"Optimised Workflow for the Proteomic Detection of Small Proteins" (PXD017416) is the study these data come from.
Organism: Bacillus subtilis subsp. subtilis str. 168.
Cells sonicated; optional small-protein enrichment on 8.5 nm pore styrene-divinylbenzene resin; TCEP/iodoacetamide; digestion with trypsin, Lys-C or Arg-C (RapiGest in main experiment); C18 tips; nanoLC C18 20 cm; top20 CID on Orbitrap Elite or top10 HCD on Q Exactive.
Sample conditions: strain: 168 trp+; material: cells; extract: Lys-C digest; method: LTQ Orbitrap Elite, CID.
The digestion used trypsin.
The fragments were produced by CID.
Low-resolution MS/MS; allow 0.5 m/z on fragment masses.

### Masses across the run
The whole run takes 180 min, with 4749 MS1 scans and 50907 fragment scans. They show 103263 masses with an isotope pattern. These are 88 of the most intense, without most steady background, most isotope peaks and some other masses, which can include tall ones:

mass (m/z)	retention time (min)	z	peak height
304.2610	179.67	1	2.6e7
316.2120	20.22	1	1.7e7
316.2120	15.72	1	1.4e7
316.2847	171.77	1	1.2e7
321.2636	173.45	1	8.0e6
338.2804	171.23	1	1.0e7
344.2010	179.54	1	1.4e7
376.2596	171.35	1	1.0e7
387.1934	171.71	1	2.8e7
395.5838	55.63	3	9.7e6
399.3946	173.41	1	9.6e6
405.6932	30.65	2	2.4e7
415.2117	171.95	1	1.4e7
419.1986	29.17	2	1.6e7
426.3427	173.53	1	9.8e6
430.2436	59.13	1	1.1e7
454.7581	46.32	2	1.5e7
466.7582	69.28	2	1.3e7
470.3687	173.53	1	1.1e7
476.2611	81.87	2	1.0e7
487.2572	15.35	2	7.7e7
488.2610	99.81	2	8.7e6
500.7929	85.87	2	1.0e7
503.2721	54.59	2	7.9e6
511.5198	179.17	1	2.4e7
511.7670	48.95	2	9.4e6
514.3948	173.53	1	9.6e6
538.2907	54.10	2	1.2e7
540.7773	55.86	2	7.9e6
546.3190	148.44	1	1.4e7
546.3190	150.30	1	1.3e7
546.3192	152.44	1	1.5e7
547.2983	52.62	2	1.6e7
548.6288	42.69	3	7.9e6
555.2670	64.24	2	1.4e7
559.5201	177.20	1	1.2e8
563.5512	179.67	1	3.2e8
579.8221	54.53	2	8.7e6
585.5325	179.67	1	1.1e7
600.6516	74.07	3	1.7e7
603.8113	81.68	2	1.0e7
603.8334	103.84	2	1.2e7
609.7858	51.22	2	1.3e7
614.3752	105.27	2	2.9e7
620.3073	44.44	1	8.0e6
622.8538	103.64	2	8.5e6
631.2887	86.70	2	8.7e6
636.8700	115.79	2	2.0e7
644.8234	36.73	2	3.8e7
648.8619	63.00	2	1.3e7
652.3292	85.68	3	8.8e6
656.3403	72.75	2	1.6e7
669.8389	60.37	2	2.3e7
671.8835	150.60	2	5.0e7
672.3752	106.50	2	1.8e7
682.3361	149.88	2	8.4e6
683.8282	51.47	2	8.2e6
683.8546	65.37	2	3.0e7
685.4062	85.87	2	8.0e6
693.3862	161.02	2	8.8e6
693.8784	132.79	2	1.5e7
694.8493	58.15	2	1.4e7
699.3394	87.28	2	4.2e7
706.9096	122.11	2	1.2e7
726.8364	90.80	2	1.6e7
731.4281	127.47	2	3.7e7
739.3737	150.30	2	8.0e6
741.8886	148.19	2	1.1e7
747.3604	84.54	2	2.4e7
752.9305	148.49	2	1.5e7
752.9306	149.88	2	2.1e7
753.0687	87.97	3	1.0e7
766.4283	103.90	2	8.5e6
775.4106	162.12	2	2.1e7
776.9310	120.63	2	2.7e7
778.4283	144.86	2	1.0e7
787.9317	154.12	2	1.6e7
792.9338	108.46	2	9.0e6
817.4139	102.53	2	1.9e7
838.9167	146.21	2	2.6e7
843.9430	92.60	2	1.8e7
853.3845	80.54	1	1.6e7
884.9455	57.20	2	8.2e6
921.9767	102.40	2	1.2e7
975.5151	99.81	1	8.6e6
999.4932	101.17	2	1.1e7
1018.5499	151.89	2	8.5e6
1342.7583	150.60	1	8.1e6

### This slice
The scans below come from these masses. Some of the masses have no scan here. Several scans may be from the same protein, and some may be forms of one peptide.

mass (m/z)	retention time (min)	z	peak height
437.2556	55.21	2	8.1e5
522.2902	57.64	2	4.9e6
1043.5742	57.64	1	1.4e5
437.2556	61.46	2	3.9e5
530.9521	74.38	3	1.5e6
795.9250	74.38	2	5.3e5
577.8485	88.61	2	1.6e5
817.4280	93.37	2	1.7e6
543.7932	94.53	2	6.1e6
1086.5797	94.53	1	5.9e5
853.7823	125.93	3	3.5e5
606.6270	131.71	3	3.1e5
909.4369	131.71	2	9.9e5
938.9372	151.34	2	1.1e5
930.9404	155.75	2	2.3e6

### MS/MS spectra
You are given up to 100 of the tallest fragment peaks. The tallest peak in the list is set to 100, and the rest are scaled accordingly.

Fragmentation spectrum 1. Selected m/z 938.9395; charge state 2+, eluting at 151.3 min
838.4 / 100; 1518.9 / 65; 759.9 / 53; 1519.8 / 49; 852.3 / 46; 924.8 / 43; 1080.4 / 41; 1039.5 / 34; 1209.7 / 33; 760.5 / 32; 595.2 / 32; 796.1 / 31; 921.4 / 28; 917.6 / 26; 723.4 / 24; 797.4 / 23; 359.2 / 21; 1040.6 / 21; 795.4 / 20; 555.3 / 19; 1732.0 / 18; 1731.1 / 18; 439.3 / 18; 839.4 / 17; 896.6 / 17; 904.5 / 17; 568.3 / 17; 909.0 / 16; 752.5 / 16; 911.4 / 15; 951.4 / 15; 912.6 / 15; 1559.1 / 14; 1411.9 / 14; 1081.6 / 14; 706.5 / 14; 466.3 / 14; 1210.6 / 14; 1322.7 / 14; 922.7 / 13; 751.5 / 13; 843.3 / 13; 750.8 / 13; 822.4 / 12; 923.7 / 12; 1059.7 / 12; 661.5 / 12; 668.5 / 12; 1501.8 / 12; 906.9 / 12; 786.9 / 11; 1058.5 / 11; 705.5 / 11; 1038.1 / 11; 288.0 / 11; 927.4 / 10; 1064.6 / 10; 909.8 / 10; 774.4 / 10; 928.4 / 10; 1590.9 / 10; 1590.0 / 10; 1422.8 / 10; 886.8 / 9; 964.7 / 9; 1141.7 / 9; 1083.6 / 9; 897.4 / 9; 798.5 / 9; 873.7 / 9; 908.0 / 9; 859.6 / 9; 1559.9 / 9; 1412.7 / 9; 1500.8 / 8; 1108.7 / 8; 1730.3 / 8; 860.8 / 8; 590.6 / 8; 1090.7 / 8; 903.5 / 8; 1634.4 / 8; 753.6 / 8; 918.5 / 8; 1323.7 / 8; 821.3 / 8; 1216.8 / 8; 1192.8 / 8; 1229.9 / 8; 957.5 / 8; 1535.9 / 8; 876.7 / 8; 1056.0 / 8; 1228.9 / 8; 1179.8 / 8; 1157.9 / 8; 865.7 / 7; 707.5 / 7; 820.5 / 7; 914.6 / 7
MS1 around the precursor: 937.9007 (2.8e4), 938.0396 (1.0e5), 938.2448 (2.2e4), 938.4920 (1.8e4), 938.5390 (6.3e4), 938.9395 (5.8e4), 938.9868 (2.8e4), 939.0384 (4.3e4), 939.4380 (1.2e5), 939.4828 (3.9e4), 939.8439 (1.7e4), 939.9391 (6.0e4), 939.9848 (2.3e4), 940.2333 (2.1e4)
Matches:
#1 [+43.0058]-MIAPVLEELDQEM[+15.9949]GDK: 85%
Source protein: Thioredoxin (trxA, P14949)
Peak annotations: 288.0 b2, 359.2 b3, 466.3 y4, 555.3 b5, 595.2 y5, 668.5 b6, 723.4 y6, 759.9 y13^2, 795.4 y14^2, 797.4 b7, 798.5 b7 isotope, 820.5 y7-H2O, 821.3 y7-NH3, 838.4 y7, 839.4 y7 isotope, 852.3 y15^2, 951.4 y8, 1039.5 b9, 1040.6 b9 isotope, 1080.4 y9, 1081.6 y9 isotope, 1209.7 y10, 1210.6 y10 isotope, 1322.7 y11, 1323.7 y11 isotope, 1411.9 b12, 1412.7 b12 isotope, 1518.9 y13, 1519.8 y13 isotope

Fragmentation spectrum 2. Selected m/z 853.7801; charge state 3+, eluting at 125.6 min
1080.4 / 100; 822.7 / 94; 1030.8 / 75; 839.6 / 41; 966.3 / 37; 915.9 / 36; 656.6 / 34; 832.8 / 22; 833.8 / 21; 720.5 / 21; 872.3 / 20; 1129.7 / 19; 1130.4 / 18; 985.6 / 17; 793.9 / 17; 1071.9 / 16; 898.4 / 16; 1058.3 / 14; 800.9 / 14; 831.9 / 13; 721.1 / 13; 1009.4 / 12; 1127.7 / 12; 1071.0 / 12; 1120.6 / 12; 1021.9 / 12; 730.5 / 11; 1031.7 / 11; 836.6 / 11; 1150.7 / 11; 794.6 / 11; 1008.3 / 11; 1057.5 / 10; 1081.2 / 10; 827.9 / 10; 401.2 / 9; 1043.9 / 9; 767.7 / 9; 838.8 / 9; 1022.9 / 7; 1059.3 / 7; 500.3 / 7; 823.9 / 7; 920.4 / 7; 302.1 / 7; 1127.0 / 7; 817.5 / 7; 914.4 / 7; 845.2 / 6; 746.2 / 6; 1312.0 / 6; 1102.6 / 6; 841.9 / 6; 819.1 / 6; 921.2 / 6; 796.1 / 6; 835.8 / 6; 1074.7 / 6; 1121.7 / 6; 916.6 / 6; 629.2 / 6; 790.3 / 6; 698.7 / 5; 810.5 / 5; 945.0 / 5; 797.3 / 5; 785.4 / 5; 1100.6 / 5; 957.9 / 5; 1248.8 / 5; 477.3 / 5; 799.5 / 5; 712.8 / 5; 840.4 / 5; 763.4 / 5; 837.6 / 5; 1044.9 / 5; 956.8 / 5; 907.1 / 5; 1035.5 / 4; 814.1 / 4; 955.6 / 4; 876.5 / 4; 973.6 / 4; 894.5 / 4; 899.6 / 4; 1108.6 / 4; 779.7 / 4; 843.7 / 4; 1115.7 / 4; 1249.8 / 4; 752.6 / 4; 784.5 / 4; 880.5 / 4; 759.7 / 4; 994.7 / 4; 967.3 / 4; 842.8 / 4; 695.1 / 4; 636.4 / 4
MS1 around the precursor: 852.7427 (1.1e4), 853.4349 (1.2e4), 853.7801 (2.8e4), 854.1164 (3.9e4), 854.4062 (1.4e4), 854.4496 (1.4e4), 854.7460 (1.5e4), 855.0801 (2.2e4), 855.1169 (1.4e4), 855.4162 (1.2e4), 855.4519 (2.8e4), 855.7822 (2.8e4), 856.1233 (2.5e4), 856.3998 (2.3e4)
Matches:
#1 DGEVVETSVGFKPK[+43.0058]EALQELVNK: 80%
Source protein: Thioredoxin (trxA, P14949), if the peptide is right
Peak annotations: 302.1 b3, 401.2 b4, 500.3 b5, 629.2 b6, 656.6 y11^2, 720.5 y12^2 or y19^3, 730.5 y6, 793.9 y13^2, 822.7 y14^2, 872.3 y15^2, 898.4 b9-H2O, 899.6 b9-H2O isotope, 914.4 y8, 915.9 y16^2 or b17^2, 966.3 y17^2, 973.6 b10, 1030.8 y18^2, 1080.4 y19^2, 1100.6 b20^2, 1120.6 b11 or y20-H2O^2, 1129.7 y20^2, 1248.8 b12, 1249.8 b12 isotope

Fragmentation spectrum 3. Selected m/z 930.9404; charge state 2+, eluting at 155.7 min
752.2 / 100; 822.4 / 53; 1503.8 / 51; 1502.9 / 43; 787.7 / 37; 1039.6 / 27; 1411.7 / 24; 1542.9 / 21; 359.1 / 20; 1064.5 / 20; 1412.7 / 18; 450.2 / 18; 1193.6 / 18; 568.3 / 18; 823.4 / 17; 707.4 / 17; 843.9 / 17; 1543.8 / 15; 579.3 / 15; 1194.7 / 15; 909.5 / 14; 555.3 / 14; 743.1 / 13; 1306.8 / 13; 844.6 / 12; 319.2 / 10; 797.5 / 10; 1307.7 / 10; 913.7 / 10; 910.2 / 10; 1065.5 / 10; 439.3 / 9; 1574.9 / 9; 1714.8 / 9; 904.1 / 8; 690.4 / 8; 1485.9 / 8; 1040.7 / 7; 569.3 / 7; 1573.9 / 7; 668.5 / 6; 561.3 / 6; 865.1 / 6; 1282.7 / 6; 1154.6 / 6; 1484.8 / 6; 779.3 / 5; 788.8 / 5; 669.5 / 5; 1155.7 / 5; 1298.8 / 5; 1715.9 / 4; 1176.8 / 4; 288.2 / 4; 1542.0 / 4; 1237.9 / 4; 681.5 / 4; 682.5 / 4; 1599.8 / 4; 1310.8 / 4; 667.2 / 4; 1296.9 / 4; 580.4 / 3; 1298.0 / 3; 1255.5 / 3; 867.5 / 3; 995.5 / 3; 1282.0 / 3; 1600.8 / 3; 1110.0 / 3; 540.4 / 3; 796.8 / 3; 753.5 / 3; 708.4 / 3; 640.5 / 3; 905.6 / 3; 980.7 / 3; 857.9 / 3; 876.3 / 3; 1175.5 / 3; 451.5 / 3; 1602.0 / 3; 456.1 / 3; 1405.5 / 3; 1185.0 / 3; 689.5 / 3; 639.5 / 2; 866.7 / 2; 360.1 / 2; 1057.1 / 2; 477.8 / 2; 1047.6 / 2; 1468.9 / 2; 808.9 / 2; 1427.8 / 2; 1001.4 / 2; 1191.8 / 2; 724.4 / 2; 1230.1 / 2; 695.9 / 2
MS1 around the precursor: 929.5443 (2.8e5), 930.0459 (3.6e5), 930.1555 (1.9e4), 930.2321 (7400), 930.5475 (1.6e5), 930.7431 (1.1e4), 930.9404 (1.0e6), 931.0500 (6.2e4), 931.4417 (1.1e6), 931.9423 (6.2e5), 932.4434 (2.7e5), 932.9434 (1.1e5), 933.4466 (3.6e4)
Relative to scan 1, the neutral mass is about 16.00 Da lighter. Recurring here: that scan's b2, b3, b5, b6, b7, b9 and b12. Moved by the same mass: scan 1's y4 to 450.2, y5 to 579.3, y6 to 707.4, y7 to 822.4, y9 to 1064.5.
Matches:
#1 [+43.0058]-MIAPVLEELDQEMGDK: 90%
Source protein: Thioredoxin (trxA, P14949)
Peak annotations: 288.2 b2, 319.2 y3, 359.1 b3, 360.1 b3 isotope, 450.2 y4, 555.3 b5, 561.3 y5-H2O, 579.3 y5, 580.4 y5 isotope, 640.5 a6, 668.5 b6, 690.4 y6-NH3, 707.4 y6, 708.4 y6 isotope, 743.1 y13-H2O^2, 752.2 y13^2, 787.7 y14^2, 797.5 b7, 822.4 y7, 823.4 y7 isotope, 843.9 y15^2, 1039.6 b9, 1040.7 b9 isotope, 1064.5 y9, 1065.5 y9 isotope, 1154.6 b10, 1155.7 b10 isotope, 1175.5 y10-H2O, 1193.6 y10, 1194.7 y10 isotope, 1282.7 b11, 1306.8 y11, 1307.7 y11 isotope, 1411.7 b12, 1412.7 b12 isotope, 1484.8 y13-H2O, 1502.9 y13, 1542.9 b13, 1543.8 b13 isotope, 1573.9 y14, 1599.8 b14, 1600.8 b14 isotope, 1714.8 b15, 1715.9 b15 isotope

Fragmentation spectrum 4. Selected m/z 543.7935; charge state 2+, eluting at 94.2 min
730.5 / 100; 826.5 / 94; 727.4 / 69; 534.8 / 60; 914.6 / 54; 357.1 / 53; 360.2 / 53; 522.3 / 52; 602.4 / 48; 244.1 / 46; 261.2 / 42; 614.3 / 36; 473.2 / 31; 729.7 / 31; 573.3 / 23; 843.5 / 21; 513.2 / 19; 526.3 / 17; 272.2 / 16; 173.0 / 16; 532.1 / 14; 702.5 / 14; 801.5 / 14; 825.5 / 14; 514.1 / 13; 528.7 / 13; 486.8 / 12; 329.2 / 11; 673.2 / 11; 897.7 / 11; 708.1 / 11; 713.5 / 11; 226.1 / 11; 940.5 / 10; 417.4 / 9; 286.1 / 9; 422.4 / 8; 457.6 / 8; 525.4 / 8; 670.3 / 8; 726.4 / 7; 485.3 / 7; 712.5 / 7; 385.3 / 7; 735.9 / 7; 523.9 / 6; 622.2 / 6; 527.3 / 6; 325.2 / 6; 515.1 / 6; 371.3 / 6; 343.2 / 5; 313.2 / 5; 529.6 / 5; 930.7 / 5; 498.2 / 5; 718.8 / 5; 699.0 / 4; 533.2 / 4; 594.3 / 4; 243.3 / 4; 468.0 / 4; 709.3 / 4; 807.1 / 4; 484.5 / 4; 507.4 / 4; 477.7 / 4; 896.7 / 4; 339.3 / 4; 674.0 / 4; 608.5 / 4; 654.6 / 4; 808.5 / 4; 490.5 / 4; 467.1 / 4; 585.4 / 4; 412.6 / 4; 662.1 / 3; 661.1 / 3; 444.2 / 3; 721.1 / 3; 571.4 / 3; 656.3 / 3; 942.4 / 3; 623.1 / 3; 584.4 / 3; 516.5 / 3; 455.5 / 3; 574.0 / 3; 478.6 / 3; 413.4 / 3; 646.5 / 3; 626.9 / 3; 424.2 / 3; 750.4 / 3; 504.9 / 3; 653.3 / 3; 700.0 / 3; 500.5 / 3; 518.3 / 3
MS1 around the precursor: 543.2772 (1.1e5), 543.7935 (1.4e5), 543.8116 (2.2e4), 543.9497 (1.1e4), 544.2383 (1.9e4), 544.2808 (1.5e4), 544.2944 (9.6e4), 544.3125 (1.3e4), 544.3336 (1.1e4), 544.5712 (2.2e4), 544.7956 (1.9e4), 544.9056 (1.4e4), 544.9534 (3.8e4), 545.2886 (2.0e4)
Matches:
#1 [+43.0058]-EALQELVNK: 90%
Source protein: Thioredoxin (trxA, P14949)
Peak annotations: 173.0 b1, 226.1 b2-H2O, 244.1 b2, 261.2 y2, 329.2 a3, 339.3 b3-H2O, 343.2 y3-NH3, 357.1 b3, 360.2 y3, 422.4 y7^2, 473.2 y4, 485.3 b4, 534.8 precursor-H2O^2, 584.4 y5-H2O, 585.4 y5-NH3, 602.4 y5, 614.3 b5, 712.5 y6-H2O, 713.5 y6-NH3, 727.4 b6, 730.5 y6, 808.5 b7-H2O, 825.5 y7-H2O, 826.5 b7, 843.5 y7, 914.6 y8, 940.5 b8

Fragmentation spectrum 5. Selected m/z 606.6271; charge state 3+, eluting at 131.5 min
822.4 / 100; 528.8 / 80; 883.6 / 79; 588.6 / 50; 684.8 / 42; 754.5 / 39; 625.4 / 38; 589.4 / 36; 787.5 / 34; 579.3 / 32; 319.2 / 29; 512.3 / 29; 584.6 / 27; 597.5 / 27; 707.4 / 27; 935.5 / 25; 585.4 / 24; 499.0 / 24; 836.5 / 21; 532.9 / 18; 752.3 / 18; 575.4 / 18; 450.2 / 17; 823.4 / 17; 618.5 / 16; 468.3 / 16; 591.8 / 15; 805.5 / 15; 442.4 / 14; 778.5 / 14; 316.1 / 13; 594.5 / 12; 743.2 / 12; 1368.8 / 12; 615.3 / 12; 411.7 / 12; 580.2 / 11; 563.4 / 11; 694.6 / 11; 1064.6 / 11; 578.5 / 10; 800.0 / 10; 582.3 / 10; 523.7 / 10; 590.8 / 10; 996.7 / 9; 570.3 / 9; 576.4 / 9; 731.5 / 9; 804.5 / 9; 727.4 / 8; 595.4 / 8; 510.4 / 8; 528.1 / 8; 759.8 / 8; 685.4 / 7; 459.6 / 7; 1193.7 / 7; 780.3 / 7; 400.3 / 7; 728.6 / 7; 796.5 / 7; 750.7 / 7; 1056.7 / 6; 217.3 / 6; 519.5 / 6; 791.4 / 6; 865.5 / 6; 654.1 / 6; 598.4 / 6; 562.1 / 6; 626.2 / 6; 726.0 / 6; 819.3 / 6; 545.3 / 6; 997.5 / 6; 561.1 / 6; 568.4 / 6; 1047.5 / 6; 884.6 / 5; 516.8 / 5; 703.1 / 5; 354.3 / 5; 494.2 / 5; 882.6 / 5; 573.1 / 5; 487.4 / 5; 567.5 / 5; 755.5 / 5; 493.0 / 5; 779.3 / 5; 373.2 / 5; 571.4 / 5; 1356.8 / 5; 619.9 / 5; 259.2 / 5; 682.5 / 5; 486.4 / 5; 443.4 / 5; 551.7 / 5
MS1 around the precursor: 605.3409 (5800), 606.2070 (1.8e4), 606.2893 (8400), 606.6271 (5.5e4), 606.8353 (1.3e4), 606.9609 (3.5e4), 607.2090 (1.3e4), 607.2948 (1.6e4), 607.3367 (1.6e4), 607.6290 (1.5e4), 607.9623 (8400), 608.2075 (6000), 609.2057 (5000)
Compared with scan 3, this peptide measures about 43.01 Da lighter. Recurring here: that scan's y4, y5, y6, y7, y9, y10, y13^2 and y14^2. Shifted by that mass: scan 3's b3 to 316.1, b5 to 512.3, b6 to 625.4, b7 to 754.5, b9 to 996.7.
Matches:
#1 MIAPVLEELDQEMGDK: 99%
Source protein: Thioredoxin (trxA, P14949)
Peak annotations: 217.3 a2, 316.1 b3, 319.2 y3, 354.3 y6^2, 411.7 y7^2, 442.4 b8^2, 450.2 y4, 468.3 y8^2, 499.0 b9^2, 512.3 b5, 532.9 y9^2, 579.3 y5, 580.2 y5 isotope, 597.5 y10^2, 625.4 b6, 626.2 b6 isotope, 684.8 b12^2, 694.6 y12-H2O^2, 707.4 y6, 752.3 y13^2, 754.5 b7, 755.5 b7 isotope, 787.5 y14^2, 804.5 y7-H2O, 822.4 y7, 823.4 y7 isotope, 836.5 b15^2, 865.5 b8-H2O, 883.6 b8, 884.6 b8 isotope, 935.5 y8, 996.7 b9, 1047.5 y9-NH3, 1064.6 y9, 1193.7 y10, 1368.8 b12

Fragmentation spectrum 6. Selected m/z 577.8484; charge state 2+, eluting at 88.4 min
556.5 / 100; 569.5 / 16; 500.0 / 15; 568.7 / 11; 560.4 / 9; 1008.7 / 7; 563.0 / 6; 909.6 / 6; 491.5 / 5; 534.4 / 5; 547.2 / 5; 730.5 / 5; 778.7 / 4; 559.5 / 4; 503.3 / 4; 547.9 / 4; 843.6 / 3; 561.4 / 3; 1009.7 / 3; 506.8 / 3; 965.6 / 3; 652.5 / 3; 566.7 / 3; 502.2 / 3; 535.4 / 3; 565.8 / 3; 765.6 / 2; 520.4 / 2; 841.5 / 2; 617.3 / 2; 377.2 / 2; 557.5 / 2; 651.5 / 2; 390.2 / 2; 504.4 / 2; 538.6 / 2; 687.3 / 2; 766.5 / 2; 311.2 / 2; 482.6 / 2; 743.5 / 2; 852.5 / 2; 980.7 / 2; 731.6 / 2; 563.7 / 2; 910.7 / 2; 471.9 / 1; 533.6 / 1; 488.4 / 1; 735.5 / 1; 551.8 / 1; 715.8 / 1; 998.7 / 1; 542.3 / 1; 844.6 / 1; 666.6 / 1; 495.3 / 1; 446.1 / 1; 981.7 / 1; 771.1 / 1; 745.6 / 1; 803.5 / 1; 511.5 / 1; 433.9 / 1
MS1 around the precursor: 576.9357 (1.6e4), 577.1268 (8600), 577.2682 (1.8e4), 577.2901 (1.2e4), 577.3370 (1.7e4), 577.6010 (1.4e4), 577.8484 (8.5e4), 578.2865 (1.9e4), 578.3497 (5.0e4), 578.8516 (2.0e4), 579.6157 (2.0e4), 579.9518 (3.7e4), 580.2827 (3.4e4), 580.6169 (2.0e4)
Matches:
#1 [+43.0058]-IPRIELSGVK: 85%
Source protein: Polyketide biosynthesis acyl-carrier-protein AcpK (acpK, Q7PC63)
Peak annotations: 500.0 y9^2, 503.3 y5, 568.7 precursor-H2O^2, 652.5 b5, 765.6 b6, 909.6 b8, 910.7 b8 isotope, 1008.7 b9, 1009.7 b9 isotope

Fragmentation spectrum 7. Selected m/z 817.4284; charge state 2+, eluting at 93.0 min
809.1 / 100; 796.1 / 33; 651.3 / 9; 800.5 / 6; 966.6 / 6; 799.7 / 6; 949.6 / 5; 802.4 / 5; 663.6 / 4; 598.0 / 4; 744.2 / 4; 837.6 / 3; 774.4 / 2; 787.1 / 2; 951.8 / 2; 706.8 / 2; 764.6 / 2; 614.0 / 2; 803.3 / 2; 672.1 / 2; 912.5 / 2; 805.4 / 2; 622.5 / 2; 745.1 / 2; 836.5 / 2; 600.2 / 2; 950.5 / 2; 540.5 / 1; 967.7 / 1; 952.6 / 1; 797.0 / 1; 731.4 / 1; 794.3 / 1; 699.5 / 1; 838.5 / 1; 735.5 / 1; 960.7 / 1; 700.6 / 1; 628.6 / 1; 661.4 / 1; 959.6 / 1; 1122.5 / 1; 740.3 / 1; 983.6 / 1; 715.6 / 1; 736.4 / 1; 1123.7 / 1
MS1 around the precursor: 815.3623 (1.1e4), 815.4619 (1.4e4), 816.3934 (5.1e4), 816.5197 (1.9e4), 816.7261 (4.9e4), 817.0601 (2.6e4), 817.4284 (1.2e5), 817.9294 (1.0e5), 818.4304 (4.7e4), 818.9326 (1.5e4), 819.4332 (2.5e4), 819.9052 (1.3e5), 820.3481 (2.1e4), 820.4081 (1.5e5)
Matches:
#1 [+43.0058]-RARQMALLPYVSGE: 65%
Source protein: Small ribosomal subunit protein bS18 (rpsR, P21475), if the peptide is right
Peak annotations: 651.3 y6, 966.6 b8-NH3, 967.7 b8-NH3 isotope

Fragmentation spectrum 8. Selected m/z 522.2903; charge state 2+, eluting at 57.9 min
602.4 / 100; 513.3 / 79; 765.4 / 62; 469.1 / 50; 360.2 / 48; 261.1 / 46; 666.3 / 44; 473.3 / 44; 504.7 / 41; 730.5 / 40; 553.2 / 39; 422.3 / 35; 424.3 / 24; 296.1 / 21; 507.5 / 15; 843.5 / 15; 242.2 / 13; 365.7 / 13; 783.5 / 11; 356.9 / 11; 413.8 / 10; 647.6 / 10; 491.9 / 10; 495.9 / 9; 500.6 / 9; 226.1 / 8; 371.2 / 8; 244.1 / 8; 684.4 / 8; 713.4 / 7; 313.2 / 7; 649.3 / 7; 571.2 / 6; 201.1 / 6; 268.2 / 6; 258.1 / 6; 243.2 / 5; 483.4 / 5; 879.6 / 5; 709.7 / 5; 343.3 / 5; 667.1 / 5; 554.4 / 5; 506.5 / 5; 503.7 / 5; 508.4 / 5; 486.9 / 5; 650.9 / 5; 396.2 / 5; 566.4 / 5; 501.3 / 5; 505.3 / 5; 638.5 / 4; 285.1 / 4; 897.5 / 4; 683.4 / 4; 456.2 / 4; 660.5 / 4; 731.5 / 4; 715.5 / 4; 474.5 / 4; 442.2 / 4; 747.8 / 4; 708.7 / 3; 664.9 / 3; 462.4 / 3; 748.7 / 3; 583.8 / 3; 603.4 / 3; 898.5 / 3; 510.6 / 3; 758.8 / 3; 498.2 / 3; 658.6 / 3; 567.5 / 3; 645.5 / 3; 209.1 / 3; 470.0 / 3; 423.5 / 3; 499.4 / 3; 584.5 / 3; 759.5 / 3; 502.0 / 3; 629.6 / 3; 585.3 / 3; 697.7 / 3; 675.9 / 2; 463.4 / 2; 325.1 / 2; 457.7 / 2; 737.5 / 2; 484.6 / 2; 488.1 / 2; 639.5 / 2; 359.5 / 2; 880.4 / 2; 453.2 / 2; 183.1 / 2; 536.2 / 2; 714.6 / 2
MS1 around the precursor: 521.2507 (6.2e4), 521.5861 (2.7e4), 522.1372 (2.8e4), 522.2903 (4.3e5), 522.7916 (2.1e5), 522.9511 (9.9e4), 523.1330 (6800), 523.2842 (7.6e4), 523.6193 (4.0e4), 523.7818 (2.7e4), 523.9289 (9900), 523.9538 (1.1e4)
Relative to scan 4, this peptide measures about 43.01 Da lighter. Recurring here: scan 4's y2, y3, y4, y5, y6, y7 and y7^2. Moved by the same mass: that scan's b2 to 201.1, b4 to 442.2, b6 to 684.4, b7 to 783.5.
Matches:
#1 EALQELVNK: 99%
Source protein: Thioredoxin (trxA, P14949)
Peak annotations: 183.1 b2-H2O, 201.1 b2, 244.1 y2-NH3, 261.1 y2, 296.1 b3-H2O, 356.9 y6-H2O^2, 360.2 y3, 365.7 y6^2, 422.3 y7^2, 424.3 b4-H2O, 442.2 b4, 473.3 y4, 474.5 y4 isotope, 513.3 precursor-H2O^2, 602.4 y5, 603.4 y5 isotope, 684.4 b6, 713.4 y6-NH3, 714.6 y6-NH3 isotope, 730.5 y6, 731.5 y6 isotope, 765.4 b7-H2O, 783.5 b7, 843.5 y7

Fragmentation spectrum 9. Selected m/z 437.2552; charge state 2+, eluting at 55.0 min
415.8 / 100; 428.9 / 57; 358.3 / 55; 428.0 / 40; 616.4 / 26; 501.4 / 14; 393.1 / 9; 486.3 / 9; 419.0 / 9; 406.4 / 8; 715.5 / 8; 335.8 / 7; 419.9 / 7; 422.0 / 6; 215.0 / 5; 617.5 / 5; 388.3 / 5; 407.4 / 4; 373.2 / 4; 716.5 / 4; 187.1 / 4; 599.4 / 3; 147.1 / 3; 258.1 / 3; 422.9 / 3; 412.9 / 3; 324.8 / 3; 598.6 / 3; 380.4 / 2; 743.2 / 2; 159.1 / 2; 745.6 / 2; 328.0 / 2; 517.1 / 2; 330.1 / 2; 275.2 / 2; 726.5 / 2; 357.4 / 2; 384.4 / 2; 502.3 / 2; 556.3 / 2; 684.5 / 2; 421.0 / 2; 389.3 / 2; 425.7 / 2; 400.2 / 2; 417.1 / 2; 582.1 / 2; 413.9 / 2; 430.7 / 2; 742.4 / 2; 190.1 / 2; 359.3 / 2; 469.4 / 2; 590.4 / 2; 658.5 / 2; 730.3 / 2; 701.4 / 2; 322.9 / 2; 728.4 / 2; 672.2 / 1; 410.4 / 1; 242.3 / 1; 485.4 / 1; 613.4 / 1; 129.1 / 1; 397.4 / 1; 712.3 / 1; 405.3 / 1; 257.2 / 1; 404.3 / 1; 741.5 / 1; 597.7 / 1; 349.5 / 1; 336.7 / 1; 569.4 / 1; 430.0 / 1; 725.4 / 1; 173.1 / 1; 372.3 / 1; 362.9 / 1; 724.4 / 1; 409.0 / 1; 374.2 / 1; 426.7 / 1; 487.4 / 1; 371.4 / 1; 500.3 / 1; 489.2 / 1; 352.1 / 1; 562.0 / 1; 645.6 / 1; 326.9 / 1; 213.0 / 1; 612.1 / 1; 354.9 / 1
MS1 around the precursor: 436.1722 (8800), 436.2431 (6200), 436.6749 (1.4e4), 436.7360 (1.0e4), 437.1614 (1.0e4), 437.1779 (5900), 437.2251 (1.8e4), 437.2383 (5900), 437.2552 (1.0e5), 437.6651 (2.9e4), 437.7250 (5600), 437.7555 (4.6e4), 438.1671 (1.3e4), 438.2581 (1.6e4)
Matches:
#1 [+43.0058]-DVDLLKK: 85%
Source protein: Small ribosomal subunit protein bS18 (rpsR, P21475)
Peak annotations: 147.1 y1, 159.1 b1, 258.1 b2, 275.2 y2, 358.3 y6^2, 373.2 b3, 374.2 b3 isotope, 388.3 y3, 428.0 precursor-H2O^2, 486.3 b4, 487.4 b4 isotope, 501.4 y4, 502.3 y4 isotope, 599.4 b5, 616.4 y5, 617.5 y5 isotope, 715.5 y6, 716.5 y6 isotope

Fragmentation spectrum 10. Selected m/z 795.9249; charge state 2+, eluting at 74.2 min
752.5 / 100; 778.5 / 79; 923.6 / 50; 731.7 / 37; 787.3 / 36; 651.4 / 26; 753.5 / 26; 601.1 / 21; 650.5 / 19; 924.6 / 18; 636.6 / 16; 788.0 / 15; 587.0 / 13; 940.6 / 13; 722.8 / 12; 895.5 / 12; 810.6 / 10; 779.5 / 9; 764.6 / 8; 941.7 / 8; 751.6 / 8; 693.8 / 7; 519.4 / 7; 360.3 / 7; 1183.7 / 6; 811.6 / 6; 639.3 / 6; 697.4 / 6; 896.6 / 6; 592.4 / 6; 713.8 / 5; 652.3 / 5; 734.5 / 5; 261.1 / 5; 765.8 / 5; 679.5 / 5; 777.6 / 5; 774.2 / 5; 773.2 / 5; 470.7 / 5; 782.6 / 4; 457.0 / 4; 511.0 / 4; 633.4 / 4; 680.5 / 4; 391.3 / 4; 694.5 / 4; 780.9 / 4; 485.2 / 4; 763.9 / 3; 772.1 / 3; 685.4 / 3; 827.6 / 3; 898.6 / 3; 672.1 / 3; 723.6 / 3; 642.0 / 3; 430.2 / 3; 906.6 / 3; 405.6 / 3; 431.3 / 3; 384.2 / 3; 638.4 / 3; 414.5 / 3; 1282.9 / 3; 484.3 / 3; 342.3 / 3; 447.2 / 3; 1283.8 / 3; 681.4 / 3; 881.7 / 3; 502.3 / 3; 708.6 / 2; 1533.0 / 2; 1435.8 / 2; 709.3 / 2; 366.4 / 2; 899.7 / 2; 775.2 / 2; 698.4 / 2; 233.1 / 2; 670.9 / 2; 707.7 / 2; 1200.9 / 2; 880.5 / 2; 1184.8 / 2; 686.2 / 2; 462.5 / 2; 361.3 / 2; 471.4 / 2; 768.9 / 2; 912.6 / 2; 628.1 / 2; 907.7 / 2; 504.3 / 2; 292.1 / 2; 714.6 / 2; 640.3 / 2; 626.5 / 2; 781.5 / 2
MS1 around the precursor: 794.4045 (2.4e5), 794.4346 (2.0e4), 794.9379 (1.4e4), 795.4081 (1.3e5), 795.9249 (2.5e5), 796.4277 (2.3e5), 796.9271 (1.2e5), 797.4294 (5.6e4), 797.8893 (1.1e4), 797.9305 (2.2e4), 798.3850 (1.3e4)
Matches:
#1 RARQMALLPYVSGE: 99%
Source protein: Small ribosomal subunit protein bS18 (rpsR, P21475)
Peak annotations: 292.1 y3, 384.2 b3, 391.3 y4, 484.3 a4, 601.1 b10^2, 633.4 y6-H2O, 650.5 b11^2, 651.4 y6, 652.3 y6 isotope, 697.4 b6-NH3, 698.4 b6-NH3 isotope, 722.8 b13^2, 764.6 y7, 765.8 y7 isotope, 787.3 precursor-H2O^2, 810.6 b7-NH3, 811.6 b7-NH3 isotope, 827.6 b7, 923.6 b8-NH3, 924.6 b8-NH3 isotope, 940.6 b8, 941.7 b8 isotope, 1183.7 b10-NH3, 1184.8 b10-NH3 isotope, 1200.9 b10, 1282.9 b11-NH3, 1283.8 b11-NH3 isotope

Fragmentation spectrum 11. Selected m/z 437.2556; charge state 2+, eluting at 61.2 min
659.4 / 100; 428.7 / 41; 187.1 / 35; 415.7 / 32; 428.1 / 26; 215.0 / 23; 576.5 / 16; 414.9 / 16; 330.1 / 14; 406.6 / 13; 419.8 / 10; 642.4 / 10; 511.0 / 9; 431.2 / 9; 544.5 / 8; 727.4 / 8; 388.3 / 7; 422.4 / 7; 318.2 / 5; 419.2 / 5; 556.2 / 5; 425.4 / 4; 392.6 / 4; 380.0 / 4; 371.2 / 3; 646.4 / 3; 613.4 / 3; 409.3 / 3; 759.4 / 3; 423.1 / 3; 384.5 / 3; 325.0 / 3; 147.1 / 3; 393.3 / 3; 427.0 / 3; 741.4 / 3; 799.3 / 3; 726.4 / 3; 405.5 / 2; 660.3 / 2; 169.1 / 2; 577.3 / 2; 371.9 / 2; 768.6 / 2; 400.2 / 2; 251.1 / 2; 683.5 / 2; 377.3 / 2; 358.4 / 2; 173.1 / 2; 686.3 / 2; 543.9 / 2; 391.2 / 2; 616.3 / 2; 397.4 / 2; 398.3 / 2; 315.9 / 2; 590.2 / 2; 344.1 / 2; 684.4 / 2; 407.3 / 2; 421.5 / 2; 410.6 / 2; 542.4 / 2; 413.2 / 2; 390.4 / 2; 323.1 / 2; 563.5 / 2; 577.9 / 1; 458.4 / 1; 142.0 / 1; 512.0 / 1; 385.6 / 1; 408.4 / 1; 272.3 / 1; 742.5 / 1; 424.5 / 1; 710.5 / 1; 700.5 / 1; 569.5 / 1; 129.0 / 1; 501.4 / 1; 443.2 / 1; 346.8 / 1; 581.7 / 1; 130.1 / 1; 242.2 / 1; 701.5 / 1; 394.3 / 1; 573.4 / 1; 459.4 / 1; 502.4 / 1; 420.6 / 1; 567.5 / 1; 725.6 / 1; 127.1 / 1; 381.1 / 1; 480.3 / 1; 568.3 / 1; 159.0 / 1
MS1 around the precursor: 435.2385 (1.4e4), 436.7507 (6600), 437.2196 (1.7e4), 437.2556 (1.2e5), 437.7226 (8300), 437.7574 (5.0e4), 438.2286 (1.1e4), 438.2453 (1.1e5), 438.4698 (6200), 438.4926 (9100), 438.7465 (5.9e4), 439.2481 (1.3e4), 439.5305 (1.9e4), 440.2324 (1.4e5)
Matches:
#1 DVDLLK[+43.0058]K: 90%
Source protein: Small ribosomal subunit protein bS18 (rpsR, P21475)
Peak annotations: 147.1 y1, 187.1 a2, 215.0 b2, 318.2 y2, 330.1 b3, 428.1 precursor-H2O^2, 431.2 y3, 544.5 y4, 556.2 b5, 642.4 y5-NH3, 659.4 y5, 660.3 y5 isotope, 727.4 b6, 741.4 y6-NH3, 742.5 y6-NH3 isotope

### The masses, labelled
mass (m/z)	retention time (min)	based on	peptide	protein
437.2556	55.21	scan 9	[+43.0058]-DVDLLKK	rpsR
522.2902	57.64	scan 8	EALQELVNK	trxA
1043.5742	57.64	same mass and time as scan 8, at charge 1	EALQELVNK	trxA
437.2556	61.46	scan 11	DVDLLK[+43.0058]K	rpsR
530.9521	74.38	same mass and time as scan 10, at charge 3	RARQMALLPYVSGE	rpsR
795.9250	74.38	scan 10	RARQMALLPYVSGE	rpsR
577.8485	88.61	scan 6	[+43.0058]-IPRIELSGVK	acpK
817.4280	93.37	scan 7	[+43.0058]-RARQMALLPYVSGE (uncertain)	rpsR, if the peptide is right
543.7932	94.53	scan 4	[+43.0058]-EALQELVNK	trxA
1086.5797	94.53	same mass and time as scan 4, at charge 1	[+43.0058]-EALQELVNK	trxA
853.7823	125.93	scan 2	DGEVVETSVGFKPK[+43.0058]EALQELVNK (uncertain)	trxA, if the peptide is right
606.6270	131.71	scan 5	MIAPVLEELDQEMGDK	trxA
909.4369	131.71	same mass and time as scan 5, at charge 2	MIAPVLEELDQEMGDK	trxA
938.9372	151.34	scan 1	[+43.0058]-MIAPVLEELDQEM[+15.9949]GDK	trxA
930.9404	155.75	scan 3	[+43.0058]-MIAPVLEELDQEMGDK	trxA

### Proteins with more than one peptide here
- Scans 1, 3, 4, 5 and 8: 2 peptides of Thioredoxin (trxA, P14949). These scans cover residues 34-49 and 94-102 of its 104 residues. Scan 2 may belong here too.
- Scans 9, 10 and 11: 2 peptides of Small ribosomal subunit protein bS18 (rpsR, P21475). These scans cover residues 30-36 and 66-79 of its 79 residues. Scan 7 may belong here too.